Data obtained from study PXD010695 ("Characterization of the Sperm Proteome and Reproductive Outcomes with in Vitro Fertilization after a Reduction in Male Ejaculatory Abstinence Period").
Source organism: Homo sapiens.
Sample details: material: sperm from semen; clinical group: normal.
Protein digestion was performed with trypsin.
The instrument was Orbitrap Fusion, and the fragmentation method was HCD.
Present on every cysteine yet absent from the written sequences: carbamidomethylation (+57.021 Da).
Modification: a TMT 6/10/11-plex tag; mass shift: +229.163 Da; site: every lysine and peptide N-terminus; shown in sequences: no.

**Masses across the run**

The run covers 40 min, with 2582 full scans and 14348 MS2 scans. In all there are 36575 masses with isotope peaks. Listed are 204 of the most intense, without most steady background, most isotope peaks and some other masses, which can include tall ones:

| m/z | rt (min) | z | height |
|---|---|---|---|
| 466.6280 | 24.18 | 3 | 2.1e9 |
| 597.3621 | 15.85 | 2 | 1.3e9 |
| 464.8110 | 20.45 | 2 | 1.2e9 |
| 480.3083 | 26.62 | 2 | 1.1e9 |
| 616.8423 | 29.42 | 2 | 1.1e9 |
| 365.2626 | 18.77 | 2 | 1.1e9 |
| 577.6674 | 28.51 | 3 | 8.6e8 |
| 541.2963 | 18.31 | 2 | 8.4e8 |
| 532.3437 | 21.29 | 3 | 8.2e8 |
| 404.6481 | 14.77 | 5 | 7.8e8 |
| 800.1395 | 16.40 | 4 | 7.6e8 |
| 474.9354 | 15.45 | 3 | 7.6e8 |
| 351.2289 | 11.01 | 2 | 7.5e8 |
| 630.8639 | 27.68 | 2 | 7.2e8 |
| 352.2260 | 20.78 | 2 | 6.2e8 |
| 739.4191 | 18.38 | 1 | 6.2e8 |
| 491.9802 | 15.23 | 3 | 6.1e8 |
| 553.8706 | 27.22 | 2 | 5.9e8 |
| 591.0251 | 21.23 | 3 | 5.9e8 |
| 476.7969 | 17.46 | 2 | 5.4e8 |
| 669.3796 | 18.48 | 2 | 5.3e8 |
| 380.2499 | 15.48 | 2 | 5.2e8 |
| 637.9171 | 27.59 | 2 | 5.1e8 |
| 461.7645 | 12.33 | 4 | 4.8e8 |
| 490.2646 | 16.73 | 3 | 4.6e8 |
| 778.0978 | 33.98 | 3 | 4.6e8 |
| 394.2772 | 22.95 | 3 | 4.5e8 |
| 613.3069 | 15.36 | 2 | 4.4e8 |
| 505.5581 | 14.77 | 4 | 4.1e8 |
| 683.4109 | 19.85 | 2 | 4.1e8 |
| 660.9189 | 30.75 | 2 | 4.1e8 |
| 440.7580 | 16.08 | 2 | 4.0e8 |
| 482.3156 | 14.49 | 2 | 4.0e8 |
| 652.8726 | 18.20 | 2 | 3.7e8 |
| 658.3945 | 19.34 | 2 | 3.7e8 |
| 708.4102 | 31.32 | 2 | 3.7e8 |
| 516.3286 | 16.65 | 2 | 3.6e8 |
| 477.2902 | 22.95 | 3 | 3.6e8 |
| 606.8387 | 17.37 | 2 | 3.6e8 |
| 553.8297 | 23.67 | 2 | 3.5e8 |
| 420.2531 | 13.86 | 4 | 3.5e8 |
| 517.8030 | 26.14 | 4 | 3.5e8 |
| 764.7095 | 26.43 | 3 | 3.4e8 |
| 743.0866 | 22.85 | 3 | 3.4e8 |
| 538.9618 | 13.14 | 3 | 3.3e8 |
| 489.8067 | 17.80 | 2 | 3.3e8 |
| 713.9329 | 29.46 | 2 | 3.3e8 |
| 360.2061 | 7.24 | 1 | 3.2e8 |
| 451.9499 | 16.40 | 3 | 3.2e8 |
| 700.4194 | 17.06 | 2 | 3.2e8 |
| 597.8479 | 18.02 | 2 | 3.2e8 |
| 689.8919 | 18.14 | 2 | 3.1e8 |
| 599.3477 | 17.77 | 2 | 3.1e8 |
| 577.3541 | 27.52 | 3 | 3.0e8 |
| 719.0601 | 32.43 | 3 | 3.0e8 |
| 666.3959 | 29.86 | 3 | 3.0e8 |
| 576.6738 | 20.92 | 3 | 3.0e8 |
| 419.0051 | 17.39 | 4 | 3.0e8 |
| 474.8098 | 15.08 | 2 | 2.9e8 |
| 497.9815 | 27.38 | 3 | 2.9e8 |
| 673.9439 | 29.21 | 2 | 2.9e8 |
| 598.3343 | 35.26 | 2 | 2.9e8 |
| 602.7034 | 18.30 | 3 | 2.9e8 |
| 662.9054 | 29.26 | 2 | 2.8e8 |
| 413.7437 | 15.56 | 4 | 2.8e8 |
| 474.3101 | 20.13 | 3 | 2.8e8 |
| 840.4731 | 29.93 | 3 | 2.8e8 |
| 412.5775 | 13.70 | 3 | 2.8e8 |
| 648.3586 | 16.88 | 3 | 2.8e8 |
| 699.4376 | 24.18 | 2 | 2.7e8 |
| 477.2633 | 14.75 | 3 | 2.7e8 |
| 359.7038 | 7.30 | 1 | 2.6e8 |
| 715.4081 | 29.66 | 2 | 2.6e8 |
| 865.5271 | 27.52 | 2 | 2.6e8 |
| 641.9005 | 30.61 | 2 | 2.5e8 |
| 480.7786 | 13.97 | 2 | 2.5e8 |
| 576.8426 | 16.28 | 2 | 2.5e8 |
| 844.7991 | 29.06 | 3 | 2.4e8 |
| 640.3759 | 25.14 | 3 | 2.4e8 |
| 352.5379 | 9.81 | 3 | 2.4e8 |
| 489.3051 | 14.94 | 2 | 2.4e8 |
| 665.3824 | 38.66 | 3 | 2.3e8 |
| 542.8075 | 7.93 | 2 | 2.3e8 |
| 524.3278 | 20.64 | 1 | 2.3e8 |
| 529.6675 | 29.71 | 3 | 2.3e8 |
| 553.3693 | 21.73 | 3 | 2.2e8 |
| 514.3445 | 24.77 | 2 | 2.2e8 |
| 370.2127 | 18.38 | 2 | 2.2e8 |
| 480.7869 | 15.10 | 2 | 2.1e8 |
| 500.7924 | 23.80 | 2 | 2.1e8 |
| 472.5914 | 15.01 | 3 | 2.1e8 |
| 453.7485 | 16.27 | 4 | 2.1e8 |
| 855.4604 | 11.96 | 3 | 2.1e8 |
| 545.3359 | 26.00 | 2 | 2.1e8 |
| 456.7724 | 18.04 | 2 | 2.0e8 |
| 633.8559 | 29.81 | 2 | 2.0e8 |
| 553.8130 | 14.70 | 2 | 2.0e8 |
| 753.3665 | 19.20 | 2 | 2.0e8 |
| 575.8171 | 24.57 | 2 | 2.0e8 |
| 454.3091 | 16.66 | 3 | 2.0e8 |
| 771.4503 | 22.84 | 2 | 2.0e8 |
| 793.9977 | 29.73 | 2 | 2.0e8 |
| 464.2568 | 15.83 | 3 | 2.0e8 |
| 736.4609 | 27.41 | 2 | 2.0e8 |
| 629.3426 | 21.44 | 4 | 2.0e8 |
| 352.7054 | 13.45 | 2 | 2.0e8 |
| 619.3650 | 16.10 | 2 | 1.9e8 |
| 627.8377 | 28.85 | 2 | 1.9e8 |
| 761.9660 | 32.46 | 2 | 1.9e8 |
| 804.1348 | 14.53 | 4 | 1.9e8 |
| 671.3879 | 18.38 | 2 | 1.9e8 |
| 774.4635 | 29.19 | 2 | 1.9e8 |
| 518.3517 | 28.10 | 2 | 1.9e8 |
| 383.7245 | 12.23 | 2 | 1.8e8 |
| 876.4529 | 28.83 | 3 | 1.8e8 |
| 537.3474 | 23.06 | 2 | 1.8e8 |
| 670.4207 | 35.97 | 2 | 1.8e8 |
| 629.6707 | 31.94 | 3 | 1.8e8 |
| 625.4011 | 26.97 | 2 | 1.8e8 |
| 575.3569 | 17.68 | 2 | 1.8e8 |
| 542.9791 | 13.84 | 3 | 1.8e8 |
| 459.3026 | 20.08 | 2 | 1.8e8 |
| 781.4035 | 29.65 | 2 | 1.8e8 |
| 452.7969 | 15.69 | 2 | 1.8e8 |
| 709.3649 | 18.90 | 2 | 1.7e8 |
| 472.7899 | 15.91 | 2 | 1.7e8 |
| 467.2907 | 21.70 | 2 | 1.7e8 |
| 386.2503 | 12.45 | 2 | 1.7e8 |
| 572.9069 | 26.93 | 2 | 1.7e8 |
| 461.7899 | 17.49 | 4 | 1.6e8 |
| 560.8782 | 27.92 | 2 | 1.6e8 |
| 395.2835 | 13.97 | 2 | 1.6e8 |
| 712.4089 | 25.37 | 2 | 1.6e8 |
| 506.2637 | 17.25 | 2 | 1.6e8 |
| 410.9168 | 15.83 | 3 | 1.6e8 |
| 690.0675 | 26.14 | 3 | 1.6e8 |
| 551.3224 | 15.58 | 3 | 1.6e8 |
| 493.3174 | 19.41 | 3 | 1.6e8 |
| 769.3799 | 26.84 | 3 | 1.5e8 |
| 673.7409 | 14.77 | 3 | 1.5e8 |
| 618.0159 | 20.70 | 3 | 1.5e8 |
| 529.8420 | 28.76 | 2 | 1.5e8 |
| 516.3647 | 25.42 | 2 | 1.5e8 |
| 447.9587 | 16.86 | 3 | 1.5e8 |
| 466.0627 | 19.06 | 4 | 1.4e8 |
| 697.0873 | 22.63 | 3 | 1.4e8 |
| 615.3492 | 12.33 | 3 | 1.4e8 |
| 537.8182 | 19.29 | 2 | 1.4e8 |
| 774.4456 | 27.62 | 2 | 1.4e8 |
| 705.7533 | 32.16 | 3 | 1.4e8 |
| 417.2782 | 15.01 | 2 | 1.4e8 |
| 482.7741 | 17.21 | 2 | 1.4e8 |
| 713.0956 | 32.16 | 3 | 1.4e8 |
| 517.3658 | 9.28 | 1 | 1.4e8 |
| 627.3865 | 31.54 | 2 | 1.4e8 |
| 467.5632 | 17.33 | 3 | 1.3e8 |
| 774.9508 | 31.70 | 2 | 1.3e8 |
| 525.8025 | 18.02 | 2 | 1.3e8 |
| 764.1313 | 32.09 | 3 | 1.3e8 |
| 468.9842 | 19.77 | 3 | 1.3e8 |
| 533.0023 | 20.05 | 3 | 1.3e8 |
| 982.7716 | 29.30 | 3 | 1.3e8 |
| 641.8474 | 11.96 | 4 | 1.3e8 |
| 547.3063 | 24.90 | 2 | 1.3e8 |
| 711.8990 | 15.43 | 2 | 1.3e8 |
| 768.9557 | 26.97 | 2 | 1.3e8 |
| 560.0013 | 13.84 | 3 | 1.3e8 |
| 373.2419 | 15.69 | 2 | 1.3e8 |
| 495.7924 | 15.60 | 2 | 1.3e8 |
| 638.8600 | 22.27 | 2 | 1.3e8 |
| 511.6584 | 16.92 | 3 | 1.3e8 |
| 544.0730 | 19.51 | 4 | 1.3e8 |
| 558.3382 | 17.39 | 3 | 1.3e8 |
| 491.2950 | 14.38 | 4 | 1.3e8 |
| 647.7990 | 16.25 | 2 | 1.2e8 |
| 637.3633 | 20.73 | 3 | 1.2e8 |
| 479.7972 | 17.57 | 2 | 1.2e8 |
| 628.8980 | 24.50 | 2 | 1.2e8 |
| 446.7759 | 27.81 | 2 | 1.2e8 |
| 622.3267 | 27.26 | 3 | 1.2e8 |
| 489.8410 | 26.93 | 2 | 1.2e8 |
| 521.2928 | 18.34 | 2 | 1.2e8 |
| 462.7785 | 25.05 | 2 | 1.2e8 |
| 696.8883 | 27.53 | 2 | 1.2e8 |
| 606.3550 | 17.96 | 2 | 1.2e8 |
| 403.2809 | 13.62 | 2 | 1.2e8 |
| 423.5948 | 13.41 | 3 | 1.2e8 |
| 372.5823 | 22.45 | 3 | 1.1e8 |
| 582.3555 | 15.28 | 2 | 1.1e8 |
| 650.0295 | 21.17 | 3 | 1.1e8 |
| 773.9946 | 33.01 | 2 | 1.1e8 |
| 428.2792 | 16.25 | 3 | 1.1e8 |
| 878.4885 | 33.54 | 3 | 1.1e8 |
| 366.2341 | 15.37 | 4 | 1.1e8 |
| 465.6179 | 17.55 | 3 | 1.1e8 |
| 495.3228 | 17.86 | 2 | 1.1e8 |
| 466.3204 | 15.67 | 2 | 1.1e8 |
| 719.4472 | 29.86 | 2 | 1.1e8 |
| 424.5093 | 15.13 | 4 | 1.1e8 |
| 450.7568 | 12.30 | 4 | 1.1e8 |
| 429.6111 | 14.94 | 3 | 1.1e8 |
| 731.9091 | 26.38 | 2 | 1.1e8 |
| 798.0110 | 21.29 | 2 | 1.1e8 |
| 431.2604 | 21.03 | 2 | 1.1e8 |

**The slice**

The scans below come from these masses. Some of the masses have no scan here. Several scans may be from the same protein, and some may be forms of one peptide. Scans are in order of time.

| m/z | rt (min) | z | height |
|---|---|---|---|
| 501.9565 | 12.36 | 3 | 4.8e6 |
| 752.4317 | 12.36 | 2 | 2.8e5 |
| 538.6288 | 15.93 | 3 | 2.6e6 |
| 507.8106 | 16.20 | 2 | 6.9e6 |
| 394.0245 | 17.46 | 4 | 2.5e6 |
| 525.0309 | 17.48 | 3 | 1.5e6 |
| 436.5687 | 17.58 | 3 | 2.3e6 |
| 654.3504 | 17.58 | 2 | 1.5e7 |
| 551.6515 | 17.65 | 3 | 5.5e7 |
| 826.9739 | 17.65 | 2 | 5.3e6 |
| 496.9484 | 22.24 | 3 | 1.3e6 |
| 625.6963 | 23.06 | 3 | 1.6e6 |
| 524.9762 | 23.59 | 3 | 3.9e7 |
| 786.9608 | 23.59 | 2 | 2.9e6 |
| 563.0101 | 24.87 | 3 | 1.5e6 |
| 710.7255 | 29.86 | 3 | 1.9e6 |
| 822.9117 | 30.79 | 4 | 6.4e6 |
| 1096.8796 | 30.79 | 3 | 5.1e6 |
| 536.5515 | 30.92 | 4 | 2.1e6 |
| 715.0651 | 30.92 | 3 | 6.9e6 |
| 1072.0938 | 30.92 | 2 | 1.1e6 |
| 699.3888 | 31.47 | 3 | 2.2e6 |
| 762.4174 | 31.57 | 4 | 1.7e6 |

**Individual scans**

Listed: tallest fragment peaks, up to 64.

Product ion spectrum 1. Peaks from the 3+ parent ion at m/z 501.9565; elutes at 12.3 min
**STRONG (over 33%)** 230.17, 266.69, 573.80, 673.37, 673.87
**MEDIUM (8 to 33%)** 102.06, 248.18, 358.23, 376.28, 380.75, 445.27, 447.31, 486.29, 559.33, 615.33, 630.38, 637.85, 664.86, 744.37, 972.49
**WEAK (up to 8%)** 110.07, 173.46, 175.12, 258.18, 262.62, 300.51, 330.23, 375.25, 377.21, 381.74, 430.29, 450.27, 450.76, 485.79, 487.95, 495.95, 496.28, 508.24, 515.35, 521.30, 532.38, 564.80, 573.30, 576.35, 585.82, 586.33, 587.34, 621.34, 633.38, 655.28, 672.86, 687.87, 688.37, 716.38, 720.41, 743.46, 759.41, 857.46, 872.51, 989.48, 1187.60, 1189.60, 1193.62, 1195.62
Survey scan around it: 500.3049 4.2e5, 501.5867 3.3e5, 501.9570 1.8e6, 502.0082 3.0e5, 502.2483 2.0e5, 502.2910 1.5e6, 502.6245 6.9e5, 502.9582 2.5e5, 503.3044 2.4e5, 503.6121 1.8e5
Hits:
1. QQEELDRK (near certain)
Marked peaks: 230.17 is intact tag | 266.69 is y2++ | 744.37 is b4 | 615.33 is b3 | 630.38 is y3-NH3 | 376.28 is y1 | 972.49 is b6 | 380.75 is y4++ | 486.29 is b2 | 445.27 is y5++ | 102.06 is E immonium | 358.23 is b1 | 515.35 is y2-NH3 | 743.46 is y4-NH3 | 496.28 is precursor-NH3+++ | 716.38 is a4 | 495.95 is precursor-H2O+++ | 564.80 is b7++ | 532.38 is y2 | 587.34 is a3 | 330.23 is a1 | 857.46 is b5 | 258.18 is y2-NH3++ | 872.51 is y5-NH3
Probably mixed in: MM(ox)M(ox)QSGEAK/3 at m/z 501.59, with 447.31 is y2 | 508.24 is b2 | 576.35 is y3 | 633.38 is y4 | 655.28 is b3 | 720.41 is y5

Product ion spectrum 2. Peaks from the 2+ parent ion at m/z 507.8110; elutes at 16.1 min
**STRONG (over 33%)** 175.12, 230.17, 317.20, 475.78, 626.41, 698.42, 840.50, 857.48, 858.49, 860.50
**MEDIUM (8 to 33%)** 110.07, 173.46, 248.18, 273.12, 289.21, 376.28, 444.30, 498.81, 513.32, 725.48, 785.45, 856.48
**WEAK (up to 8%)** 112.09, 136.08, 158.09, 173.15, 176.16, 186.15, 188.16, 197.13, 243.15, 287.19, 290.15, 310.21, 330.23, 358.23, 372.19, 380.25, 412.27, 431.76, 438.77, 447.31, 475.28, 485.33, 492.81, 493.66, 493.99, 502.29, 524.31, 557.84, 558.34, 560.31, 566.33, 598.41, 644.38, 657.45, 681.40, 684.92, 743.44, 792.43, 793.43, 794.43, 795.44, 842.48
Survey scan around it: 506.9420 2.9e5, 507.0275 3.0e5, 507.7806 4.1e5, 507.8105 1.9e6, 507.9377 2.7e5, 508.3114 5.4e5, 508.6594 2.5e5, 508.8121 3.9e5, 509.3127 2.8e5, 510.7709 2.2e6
Hits:
1. SPVIVDR (very likely)
Marked peaks: 175.12 is y1 | 840.50 is b6 | 230.17 is intact tag | 698.42 is y6 | 626.41 is b4 | 317.20 is b1 | 513.32 is b3 | 725.48 is b5 | 273.12 is y2-NH3 | 289.21 is a1 | 498.81 is precursor-H2O++ | 598.41 is a4 | 158.09 is y1-NH3 | 372.19 is y3-NH3 | 112.09 is R-NH3 immonium | 197.13 is int(PV) | 502.29 is y4 | 485.33 is a3 | 310.21 is int(PVI) | 681.40 is y6-NH3 | 290.15 is y2 | 524.31 is int(PVIVD)

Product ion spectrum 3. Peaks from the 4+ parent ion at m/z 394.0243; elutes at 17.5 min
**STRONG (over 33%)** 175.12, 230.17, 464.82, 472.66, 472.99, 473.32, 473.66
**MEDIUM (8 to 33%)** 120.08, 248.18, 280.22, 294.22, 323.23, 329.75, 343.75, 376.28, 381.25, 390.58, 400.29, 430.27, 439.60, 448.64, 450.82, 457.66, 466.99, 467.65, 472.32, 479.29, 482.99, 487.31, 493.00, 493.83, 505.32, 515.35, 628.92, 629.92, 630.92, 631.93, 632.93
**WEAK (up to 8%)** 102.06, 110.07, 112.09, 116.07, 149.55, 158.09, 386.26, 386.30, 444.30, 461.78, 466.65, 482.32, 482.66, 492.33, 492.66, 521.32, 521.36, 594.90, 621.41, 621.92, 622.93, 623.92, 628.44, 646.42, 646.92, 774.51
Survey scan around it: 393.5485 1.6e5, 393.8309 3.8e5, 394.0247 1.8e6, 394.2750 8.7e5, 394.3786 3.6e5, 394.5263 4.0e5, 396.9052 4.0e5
Hits:
1. KVLEIKR (near certain)
Marked peaks: 230.17 is intact tag | 464.82 is b4++ | 175.12 is y1 | 400.29 is b3++ | 323.23 is y3++ | 466.99 is b6+++ | 343.75 is b2++ | 515.35 is y2-NH3 | 294.22 is b1++ | 493.83 is y6++ | 158.09 is y1-NH3 | 444.30 is y5++ | 112.09 is R-NH3 immonium | 102.06 is E immonium | 521.36 is b5++ | 774.51 is y4 | 628.44 is y3-NH3

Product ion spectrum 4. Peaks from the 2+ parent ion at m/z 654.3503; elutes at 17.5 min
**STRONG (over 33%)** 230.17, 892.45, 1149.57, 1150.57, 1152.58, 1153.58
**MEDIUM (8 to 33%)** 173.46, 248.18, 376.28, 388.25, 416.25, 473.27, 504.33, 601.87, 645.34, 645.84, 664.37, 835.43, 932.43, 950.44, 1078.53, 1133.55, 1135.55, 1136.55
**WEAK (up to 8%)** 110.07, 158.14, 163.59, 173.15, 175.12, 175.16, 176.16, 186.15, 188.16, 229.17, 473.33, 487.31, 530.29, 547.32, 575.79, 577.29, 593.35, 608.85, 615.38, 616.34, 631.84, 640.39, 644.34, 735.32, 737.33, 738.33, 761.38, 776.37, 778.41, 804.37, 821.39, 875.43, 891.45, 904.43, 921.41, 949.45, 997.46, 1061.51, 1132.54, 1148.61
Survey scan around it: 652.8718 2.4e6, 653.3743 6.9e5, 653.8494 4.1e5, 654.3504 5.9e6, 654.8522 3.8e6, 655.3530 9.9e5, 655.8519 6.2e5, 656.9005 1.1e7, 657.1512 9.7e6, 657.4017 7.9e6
Hits:
1. WGGNCQK (near certain)
Marked peaks: 230.17 is intact tag | 892.45 is y6 | 645.84 is precursor-NH3++ | 416.25 is b1 | 376.28 is y1 | 835.43 is y5 | 388.25 is a1 | 932.43 is b6 | 645.34 is precursor-H2O++ | 664.37 is y3 | 473.27 is b2 | 504.33 is y2 | 644.34 is b4 | 778.41 is y4 | 804.37 is b5 | 530.29 is b3 | 776.37 is a5 | 904.43 is a6 | 761.38 is y4-NH3 | 875.43 is y6-NH3 | 616.34 is a4 | 487.31 is y2-NH3

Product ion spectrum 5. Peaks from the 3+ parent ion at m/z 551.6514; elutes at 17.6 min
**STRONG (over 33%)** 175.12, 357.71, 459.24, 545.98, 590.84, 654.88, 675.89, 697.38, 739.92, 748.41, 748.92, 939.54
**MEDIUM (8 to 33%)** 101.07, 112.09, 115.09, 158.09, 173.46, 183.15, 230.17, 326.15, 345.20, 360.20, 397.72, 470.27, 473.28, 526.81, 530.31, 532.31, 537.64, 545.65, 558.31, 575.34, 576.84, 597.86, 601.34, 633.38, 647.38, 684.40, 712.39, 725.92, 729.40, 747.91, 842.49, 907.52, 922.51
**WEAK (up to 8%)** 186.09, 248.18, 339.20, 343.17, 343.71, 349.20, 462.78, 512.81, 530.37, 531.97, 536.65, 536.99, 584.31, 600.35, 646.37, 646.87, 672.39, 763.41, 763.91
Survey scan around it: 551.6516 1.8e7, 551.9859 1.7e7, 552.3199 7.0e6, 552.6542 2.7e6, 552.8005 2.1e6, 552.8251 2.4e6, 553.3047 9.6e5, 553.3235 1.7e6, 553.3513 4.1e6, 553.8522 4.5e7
Hits:
1. DNVRPLQQLGQR (near certain)
Marked peaks: 939.54 is y8 | 654.88 is y11++ | 590.84 is b8++ | 175.12 is y1 | 739.92 is b11++ | 697.38 is b4-NH3 | 357.71 is b4++ | 675.89 is b10++ | 459.24 is b2 | 545.98 is precursor-NH3+++ | 729.40 is y6 | 647.38 is b9++ | 345.20 is b1 | 601.34 is y5 | 558.31 is b3 | 526.81 is b7++ | 545.65 is precursor-H2O+++ | 360.20 is y3 | 473.28 is y4 | 397.72 is b5-NH3++ | 230.17 is intact tag | 112.09 is R-NH3 immonium | 158.09 is y1-NH3 | 101.07 is Q immonium | 907.52 is b6-NH3 | 470.27 is y8++ | 842.49 is y7 | 597.86 is y10++ | 530.31 is a3 | 922.51 is y8-NH3 | 462.78 is b6++ | 343.17 is y3-NH3 | 646.87 is y11-NH3++ isotope | 584.31 is y5-NH3 | 339.20 is int(PLQ) | 646.37 is y11-NH3++ | 186.09 is int(GQ) | 349.20 is b4-NH3++

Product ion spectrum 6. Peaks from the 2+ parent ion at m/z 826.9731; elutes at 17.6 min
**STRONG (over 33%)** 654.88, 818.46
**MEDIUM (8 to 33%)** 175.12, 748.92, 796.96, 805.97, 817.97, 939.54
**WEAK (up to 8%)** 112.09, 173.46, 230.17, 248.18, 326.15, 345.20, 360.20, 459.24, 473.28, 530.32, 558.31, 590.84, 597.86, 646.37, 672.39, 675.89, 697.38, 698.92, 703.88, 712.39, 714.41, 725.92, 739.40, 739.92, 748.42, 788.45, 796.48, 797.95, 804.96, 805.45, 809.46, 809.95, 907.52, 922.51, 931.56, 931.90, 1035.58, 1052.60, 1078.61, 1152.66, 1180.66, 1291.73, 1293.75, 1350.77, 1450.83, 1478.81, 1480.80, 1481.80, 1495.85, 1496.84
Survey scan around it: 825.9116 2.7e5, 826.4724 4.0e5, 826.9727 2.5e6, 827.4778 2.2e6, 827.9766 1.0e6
Same neutral mass as scan 5, at another charge and at about the same time. The peaks in common include that scan's b10++, b11++, y1, y3, y4, y8, y10++ and y11++.
Hits:
1. DNVRPLQQLGQR (near certain)
Marked peaks: 818.46 is precursor-NH3++ | 654.88 is y11++ | 817.97 is precursor-H2O++ | 939.54 is y8 | 175.12 is y1 | 714.41 is b4 | 739.92 is b11++ | 345.20 is b1 | 697.38 is b4-NH3 | 646.37 is y11-NH3++ | 230.17 is intact tag | 1291.73 is y11-NH3 | 558.31 is b3 | 459.24 is b2 | 530.32 is a3 | 1078.61 is y9-NH3 | 360.20 is y3 | 1152.66 is a8 | 473.28 is y4 | 1350.77 is b10 | 1052.60 is b7 | 1035.58 is b7-NH3 | 597.86 is y10++ | 1180.66 is b8 | 675.89 is b10++ | 922.51 is y8-NH3 | 1293.75 is b9 | 112.09 is R-NH3 immonium | 907.52 is b6-NH3 | 590.84 is b8++

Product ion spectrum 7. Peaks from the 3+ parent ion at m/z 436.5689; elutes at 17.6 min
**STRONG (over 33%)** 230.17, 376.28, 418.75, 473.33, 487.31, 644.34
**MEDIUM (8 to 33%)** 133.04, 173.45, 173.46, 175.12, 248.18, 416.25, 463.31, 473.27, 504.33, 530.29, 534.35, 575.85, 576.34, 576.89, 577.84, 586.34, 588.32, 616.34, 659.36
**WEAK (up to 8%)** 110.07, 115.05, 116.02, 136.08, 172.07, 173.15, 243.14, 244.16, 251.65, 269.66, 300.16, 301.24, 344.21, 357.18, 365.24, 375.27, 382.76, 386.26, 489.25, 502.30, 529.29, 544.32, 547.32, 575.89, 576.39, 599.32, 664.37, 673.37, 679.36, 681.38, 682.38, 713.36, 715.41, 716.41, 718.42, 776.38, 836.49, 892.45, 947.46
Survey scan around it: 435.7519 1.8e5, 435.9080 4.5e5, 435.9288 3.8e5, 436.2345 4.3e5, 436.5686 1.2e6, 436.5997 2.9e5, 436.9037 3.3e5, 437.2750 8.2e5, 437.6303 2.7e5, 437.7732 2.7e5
The same neutral mass as scan 4, in a different charge state and at about the same time. Shared peaks include scan 4's b1, b2, b3, b4, y1, y2, y3 and y6.
Hits:
1. WGGNCQK (near certain)
Marked peaks: 376.28 is y1 | 230.17 is intact tag | 487.31 is y2-NH3 | 644.34 is b4 | 530.29 is b3 | 504.33 is y2 | 473.27 is b2 | 133.04 is C(cam) immonium | 616.34 is a4 | 416.25 is b1 | 244.16 is y2-NH3++ | 664.37 is y3 | 892.45 is y6 | 502.30 is a3

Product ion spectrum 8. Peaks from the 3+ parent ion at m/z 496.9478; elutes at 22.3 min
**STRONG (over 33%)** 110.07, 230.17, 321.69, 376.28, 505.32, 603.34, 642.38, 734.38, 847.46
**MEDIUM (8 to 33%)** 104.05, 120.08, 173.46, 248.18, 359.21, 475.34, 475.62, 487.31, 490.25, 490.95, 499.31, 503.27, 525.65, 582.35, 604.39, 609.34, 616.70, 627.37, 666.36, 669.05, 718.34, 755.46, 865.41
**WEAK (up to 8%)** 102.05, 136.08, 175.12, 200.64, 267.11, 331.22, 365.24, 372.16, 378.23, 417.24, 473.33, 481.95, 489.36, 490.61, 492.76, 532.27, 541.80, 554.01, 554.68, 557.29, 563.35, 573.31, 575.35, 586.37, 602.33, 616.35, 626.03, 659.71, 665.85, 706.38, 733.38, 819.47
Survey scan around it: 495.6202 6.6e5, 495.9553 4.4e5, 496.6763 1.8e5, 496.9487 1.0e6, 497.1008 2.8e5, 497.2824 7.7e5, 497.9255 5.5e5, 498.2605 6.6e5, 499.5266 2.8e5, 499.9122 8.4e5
Hits:
1. EMLMLHEK (near certain)
Marked peaks: 505.32 is y2 | 734.38 is b4 | 376.28 is y1 | 110.07 is H immonium | 603.34 is b3 | 847.46 is b5 | 642.38 is y3 | 321.69 is y3++ | 230.17 is intact tag | 490.25 is b2 | 104.05 is M immonium | 490.95 is precursor-H2O+++ | 755.46 is y4 | 487.31 is y2-H2O | 359.21 is b1 | 331.22 is a1 | 378.23 is y4++ | 492.76 is b6++ | 819.47 is a5 | 575.35 is a3 | 706.38 is a4 | 102.05 is E immonium | 557.29 is b7++ | 267.11 is int(HE)

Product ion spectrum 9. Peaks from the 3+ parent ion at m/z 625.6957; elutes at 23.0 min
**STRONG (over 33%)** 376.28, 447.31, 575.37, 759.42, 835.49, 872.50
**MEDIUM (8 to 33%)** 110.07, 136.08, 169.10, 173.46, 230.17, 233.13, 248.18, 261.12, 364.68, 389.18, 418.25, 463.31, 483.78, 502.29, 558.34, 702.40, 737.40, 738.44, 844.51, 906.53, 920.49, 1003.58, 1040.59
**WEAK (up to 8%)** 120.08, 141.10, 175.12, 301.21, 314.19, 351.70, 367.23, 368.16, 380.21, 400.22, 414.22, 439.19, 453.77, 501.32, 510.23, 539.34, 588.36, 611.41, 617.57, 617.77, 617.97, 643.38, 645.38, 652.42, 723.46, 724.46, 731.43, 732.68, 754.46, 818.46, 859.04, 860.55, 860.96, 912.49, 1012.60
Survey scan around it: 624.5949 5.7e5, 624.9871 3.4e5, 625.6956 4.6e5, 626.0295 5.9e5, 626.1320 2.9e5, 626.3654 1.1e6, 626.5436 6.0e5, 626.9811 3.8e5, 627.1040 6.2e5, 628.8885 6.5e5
Hits:
1. ASISGGGLPAPYQAK (near certain)
Marked peaks: 759.42 is b7 | 872.50 is b8 | 835.49 is y5 | 575.37 is y3 | 447.31 is y2 | 376.28 is y1 | 418.25 is y5++ | 844.51 is a8 | 1040.59 is b10 | 233.13 is int(PY-CO) | 230.17 is intact tag | 738.44 is y4 | 1003.58 is y7 | 261.12 is int(PY) | 558.34 is y3-NH3 | 136.08 is Y immonium | 906.53 is y6 | 389.18 is int(PYQ) | 502.29 is y7++ | 169.10 is int(PA) | 702.40 is b6 | 141.10 is int(PA-CO) | 501.32 is b3 | 588.36 is b4 | 301.21 is b1 | 1012.60 is a10 | 731.43 is a7 | 645.38 is b5 | 818.46 is y5-NH3 | 453.77 is y6++

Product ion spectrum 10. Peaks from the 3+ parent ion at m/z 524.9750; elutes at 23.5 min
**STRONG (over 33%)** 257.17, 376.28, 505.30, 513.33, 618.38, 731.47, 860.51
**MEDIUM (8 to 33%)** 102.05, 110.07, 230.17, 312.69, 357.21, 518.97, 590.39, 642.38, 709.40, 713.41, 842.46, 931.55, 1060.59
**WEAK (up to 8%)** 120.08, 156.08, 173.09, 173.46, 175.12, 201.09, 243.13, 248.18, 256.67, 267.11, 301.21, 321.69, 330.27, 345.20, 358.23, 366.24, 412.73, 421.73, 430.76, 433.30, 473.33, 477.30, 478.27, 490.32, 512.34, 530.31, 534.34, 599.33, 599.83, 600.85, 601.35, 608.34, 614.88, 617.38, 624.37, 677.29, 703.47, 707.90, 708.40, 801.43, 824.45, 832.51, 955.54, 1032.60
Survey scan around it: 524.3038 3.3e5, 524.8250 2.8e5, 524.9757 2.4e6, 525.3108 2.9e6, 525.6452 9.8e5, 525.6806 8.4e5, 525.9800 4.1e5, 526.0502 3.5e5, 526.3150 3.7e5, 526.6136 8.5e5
Hits:
1. AGFIIEAEHK (near certain)
Marked peaks: 618.38 is b4 | 376.28 is y1 | 513.33 is y2 | 505.30 is b3 | 257.17 is y2++ | 731.47 is b5 | 860.51 is b6 | 713.41 is y4 | 1060.59 is b8 | 842.46 is y5 | 642.38 is y3 | 110.07 is H immonium | 230.17 is intact tag | 931.55 is b7 | 357.21 is y4++ | 102.05 is E immonium | 590.39 is a4 | 312.69 is y3-H2O++ | 518.97 is precursor-H2O+++ | 824.45 is y5-H2O | 243.13 is int(IE) | 624.37 is y3-H2O | 421.73 is y5++ | 321.69 is y3++ | 955.54 is y6 | 412.73 is y5-H2O++ | 358.23 is b2 | 477.30 is a3 | 120.08 is F immonium | 832.51 is a6 | 478.27 is y6++ | 201.09 is int(EA) | 703.47 is a5 | 599.83 is b9++ isotope | 1032.60 is a8 | 599.33 is b9++ | 301.21 is b1 | 173.09 is int(EA-CO) | 267.11 is int(EH)

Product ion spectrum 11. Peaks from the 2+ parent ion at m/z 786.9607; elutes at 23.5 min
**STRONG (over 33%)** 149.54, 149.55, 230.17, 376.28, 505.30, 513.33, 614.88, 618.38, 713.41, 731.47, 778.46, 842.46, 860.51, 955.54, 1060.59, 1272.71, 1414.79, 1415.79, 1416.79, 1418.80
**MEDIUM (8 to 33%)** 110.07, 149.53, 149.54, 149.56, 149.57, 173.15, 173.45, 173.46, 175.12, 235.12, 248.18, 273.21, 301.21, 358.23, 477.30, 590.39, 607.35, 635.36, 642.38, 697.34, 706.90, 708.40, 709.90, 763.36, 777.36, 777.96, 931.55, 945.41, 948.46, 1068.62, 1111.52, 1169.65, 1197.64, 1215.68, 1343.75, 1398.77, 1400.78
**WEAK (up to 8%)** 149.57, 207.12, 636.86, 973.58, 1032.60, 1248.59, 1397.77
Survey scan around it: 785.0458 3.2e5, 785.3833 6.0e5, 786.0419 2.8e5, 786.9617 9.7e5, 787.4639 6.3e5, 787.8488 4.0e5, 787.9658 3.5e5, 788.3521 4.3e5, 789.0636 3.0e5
Same neutral mass as scan 10, at another charge and at about the same time. The peaks in common include that scan's b7, b8, y1, y2, y3, y4, y5 and y6.
Hits:
1. AGFIIEAEHK (near certain)
Marked peaks: 230.17 is intact tag | 376.28 is y1 | 1060.59 is b8 | 513.33 is y2 | 618.38 is b4 | 955.54 is y6 | 505.30 is b3 | 860.51 is b6 | 842.46 is y5 | 778.46 is precursor-H2O++ isotope | 713.41 is y4 | 1272.71 is y9 | 731.47 is b5 | 931.55 is b7 | 301.21 is b1 | 1068.62 is y7 | 1197.64 is b9 | 777.96 is precursor-H2O++ | 642.38 is y3 | 358.23 is b2 | 590.39 is a4 | 110.07 is H immonium | 273.21 is a1 | 477.30 is a3 | 1169.65 is a9 | 1032.60 is a8 | 636.86 is y9++

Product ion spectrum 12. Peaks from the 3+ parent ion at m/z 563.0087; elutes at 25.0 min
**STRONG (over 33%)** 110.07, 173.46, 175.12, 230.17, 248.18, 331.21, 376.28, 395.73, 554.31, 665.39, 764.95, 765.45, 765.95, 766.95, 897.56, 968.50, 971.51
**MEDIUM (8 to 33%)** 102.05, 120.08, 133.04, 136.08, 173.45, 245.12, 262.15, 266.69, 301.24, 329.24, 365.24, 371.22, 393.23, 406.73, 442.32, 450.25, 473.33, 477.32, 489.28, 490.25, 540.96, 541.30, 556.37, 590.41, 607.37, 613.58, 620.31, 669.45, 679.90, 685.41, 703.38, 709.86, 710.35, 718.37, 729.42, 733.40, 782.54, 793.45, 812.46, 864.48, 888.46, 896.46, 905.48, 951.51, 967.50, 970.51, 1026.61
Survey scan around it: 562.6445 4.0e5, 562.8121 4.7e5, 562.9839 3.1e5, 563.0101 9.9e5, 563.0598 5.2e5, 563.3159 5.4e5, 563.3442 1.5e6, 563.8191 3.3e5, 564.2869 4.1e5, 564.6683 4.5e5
Hits:
1. VINLIDEERK (near certain)
Marked peaks: 230.17 is intact tag | 395.73 is y4++ | 376.28 is y1 | 331.21 is y3++ | 897.56 is b6 | 669.45 is b4 | 556.37 is b3 | 329.24 is b1 | 679.90 is y9++ | 888.46 is y5-NH3 | 1026.61 is b7 | 266.69 is y2++ | 442.32 is b2 | 102.05 is E immonium | 301.24 is a1 | 782.54 is b5 | 905.48 is y5

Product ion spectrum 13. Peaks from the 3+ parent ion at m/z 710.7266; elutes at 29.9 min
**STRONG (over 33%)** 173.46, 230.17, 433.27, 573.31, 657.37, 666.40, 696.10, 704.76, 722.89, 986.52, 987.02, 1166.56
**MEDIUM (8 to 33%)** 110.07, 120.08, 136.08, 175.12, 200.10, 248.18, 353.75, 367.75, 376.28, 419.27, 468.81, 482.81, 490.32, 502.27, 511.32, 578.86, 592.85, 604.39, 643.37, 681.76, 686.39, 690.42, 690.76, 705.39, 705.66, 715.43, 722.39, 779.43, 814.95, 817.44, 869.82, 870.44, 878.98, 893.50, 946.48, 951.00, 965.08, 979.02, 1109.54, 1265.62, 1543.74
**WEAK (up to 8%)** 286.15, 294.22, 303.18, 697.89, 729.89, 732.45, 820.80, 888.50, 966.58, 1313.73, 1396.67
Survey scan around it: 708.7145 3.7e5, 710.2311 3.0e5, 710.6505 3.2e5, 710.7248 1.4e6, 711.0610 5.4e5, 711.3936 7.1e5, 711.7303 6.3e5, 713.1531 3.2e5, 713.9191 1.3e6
Hits:
1. KFMVGYEMLAQAQR (near certain)
Marked peaks: 657.37 is b7++ | 722.89 is b8++ | 433.27 is b3++ | 1166.56 is y10 | 230.17 is intact tag | 573.31 is y5 | 817.44 is y7 | 511.32 is b5++ | 175.12 is y1 | 779.43 is b9++ | 482.81 is b4++ | 686.39 is y6 | 946.48 is y8 | 136.08 is Y immonium | 1265.62 is y11 | 367.75 is b2++ | 592.85 is b6++ | 814.95 is b10++ | 120.08 is F immonium | 1109.54 is y9 | 502.27 is y4 | 1543.74 is y13 | 878.98 is b11++ | 200.10 is int(AQ) | 286.15 is y2-NH3 | 294.22 is b1++ | 1396.67 is y12 | 1313.73 is b7 | 303.18 is y2

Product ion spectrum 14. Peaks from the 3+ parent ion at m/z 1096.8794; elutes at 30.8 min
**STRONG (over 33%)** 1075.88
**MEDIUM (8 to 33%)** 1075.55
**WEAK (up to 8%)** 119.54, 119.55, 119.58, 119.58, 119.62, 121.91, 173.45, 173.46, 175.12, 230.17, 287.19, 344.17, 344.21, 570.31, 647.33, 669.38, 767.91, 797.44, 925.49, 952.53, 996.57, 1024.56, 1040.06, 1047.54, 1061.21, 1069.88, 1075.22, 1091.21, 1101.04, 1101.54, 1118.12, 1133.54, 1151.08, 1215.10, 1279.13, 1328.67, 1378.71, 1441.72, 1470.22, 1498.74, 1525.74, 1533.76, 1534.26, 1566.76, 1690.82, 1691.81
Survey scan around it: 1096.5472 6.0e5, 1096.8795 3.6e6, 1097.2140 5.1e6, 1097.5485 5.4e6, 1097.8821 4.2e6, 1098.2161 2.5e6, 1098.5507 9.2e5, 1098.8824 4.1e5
Hits:
1. GGPEVQQVPAGERPLWFICSGM(ox)GTQWR (very likely)
Marked peaks: 1075.55 is precursor-CH4SO+++ | 1024.56 is b8 | 570.31 is b4 | 925.49 is b7 | 669.38 is b5 | 797.44 is b6 | 230.17 is intact tag | 767.91 is b13++ | 175.12 is y1 | 1691.81 is y14-CH4SO isotope | 1091.21 is precursor-NH3+++ | 344.21 is b2 | 344.17 is y2-NH3 | 1690.82 is y14-CH4SO | 287.19 is b1 | 1378.71 is b12 | 647.33 is y5 | 996.57 is a8

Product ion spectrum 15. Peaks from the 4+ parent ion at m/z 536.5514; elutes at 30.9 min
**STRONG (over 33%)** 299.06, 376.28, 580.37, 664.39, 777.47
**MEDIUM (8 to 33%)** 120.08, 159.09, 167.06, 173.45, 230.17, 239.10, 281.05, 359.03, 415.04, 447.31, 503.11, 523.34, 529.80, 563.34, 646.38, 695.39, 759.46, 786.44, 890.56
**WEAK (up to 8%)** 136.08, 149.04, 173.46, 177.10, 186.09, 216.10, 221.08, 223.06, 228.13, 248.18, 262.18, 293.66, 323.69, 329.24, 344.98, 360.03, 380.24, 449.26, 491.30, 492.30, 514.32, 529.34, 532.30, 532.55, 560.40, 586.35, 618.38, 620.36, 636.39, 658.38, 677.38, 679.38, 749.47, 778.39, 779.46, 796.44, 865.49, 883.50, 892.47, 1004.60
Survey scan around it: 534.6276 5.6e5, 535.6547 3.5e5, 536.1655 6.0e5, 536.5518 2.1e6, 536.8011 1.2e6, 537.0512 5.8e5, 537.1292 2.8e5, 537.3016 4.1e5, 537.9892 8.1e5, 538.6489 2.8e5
Hits:
1. VYATILNAGTNTDGFK (near certain)
Marked peaks: 376.28 is y1 | 664.39 is b4 | 777.47 is b5 | 580.37 is y3 | 646.38 is b4-H2O | 120.08 is F immonium | 563.34 is b3 | 695.39 is y4 | 523.34 is y2 | 230.17 is intact tag | 759.46 is b5-H2O | 890.56 is b6 | 136.08 is Y immonium | 492.30 is b2 | 677.38 is y4-H2O | 796.44 is y5 | 186.09 is int(NA) | 329.24 is b1 | 1004.60 is b7 | 262.18 is y2++ | 216.10 is int(TN) | 749.47 is a5 | 228.13 is int(LN) | 892.47 is y6-H2O | 636.39 is a4

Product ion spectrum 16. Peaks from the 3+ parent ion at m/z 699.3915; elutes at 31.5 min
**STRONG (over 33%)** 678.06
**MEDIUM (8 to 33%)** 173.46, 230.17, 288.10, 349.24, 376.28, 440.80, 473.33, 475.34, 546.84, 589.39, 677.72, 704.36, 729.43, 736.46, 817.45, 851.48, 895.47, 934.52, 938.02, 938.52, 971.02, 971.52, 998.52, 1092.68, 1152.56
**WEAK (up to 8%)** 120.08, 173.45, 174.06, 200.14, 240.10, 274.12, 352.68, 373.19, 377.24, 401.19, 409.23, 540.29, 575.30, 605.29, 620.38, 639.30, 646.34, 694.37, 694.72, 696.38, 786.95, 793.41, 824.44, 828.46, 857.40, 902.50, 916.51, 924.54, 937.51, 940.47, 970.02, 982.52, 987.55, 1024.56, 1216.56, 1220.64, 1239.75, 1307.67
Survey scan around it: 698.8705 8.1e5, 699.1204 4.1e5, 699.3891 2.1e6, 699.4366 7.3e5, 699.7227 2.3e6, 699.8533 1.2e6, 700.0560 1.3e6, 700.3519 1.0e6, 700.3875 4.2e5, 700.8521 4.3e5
Hits:
1. FM(ox)DAFFPDFKK (near certain)
Marked peaks: 678.06 is precursor-CH4SO+++ | 440.80 is y3++ | 376.28 is y1 | 230.17 is intact tag | 349.24 is a1 | 546.84 is y5++ | 1092.68 is y5 | 1152.56 is b8-CH4SO | 729.43 is y8++ | 120.08 is F immonium | 575.30 is b3-CH4SO | 639.30 is b3 | 793.41 is b5-CH4SO | 620.38 is y6++ | 377.24 is b1 | 857.40 is b5 | 1239.75 is y6 | 940.47 is b6-CH4SO | 1216.56 is b8 | 786.95 is y9++ | 646.34 is b4-CH4SO

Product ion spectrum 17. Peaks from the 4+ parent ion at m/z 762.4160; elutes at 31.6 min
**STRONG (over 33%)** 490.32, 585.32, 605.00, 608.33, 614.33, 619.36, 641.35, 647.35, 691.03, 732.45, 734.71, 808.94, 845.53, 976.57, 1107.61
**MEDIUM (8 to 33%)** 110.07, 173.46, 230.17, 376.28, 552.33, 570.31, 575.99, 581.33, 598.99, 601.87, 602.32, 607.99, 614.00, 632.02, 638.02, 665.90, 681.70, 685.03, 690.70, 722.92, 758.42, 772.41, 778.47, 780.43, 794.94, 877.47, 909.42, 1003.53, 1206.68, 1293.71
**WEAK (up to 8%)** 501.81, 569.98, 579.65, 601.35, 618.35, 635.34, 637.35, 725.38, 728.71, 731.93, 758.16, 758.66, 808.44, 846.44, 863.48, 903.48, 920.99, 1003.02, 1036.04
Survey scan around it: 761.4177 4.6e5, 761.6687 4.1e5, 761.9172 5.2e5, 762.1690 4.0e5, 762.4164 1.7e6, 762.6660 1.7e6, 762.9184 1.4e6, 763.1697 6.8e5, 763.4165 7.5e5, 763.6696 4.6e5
Hits:
1. KQTWTVQNN(deam)GHSVMMLLENK (near certain)
Marked peaks: 732.45 is y4 | 619.36 is y3 | 614.33 is b12+++ | 691.03 is b14+++ | 845.53 is y5 | 585.32 is b11+++ | 490.32 is y2 | 808.94 is b10++ | 976.57 is y6 | 1107.61 is y7 | 734.71 is b15+++ | 376.28 is y1 | 780.43 is b9++ | 722.92 is b8++ | 230.17 is intact tag | 110.07 is H immonium | 665.90 is b7++ | 758.42 is precursor-NH3++++ isotope | 772.41 is b16+++ | 552.33 is b5++ | 1206.68 is y8 | 1293.71 is y9 | 601.87 is b6++ | 877.47 is b11++ | 758.66 is precursor-NH3++++ 2nd isotope | 601.35 is y3-H2O | 1036.04 is b14++ | 920.99 is b12++ | 758.16 is precursor-NH3++++ | 501.81 is b4++

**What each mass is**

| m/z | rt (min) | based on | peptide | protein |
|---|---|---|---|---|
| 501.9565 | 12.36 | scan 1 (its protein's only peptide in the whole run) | QQEELDRK | SCAMP2 (rests on one peptide) |
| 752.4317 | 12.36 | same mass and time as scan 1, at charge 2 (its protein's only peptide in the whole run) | QQEELDRK | SCAMP2 (rests on one peptide) |
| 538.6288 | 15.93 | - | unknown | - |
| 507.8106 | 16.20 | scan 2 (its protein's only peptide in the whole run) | SPVIVDR | CMPK2 (rests on one peptide) |
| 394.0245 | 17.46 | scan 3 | KVLEIKR | NME8 |
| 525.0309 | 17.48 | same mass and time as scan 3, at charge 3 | KVLEIKR | NME8 |
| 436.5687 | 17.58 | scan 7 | WGGNCQK | CA4 |
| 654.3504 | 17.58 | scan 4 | WGGNCQK | CA4 |
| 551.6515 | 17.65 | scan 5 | DNVRPLQQLGQR | CA4 |
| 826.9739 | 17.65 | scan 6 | DNVRPLQQLGQR | CA4 |
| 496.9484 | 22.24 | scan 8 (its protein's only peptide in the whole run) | EMLMLHEK | BLOC1S6 (rests on one peptide) |
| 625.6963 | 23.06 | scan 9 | ASISGGGLPAPYQAK | CA4 |
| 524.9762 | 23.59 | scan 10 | AGFIIEAEHK | NME8 |
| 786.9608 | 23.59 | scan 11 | AGFIIEAEHK | NME8 |
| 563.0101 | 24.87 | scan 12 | VINLIDEERK | NME8 |
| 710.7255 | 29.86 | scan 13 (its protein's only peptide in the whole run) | KFMVGYEMLAQAQR | GALT (rests on one peptide) |
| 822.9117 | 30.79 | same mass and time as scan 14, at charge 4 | GGPEVQQVPAGERPLWFICSGM(ox)GTQWR | FASN |
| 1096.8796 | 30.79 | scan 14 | GGPEVQQVPAGERPLWFICSGM(ox)GTQWR | FASN |
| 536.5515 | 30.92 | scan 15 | VYATILNAGTNTDGFK | FASN |
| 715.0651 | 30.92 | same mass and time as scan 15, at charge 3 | VYATILNAGTNTDGFK | FASN |
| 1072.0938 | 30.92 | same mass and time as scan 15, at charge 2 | VYATILNAGTNTDGFK | FASN |
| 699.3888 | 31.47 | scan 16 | FM(ox)DAFFPDFKK | NME8 |
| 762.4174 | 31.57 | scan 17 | KQTWTVQNN(deam)GHSVMMLLENK | CA4 |

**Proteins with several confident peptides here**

- Scans 3, 10, 11, 12 and 16: 4 peptides of Thioredoxin domain-containing protein 3 (NME8, Q8N427). These scans cover residues 110-119, 169-175, 180-189 and 299-309 of its 588 residues.
- Scans 4, 5, 6, 7, 9 and 17: 4 peptides of Carbonic anhydrase 4 (CA4, P22748). These scans cover residues 42-48, 78-112 and 268-279 of its 312 residues.
- Scans 14 and 15: 2 peptides of Fatty acid synthase (FASN, P49327). These scans cover residues 242-257 and 478-504 of its 2511 residues.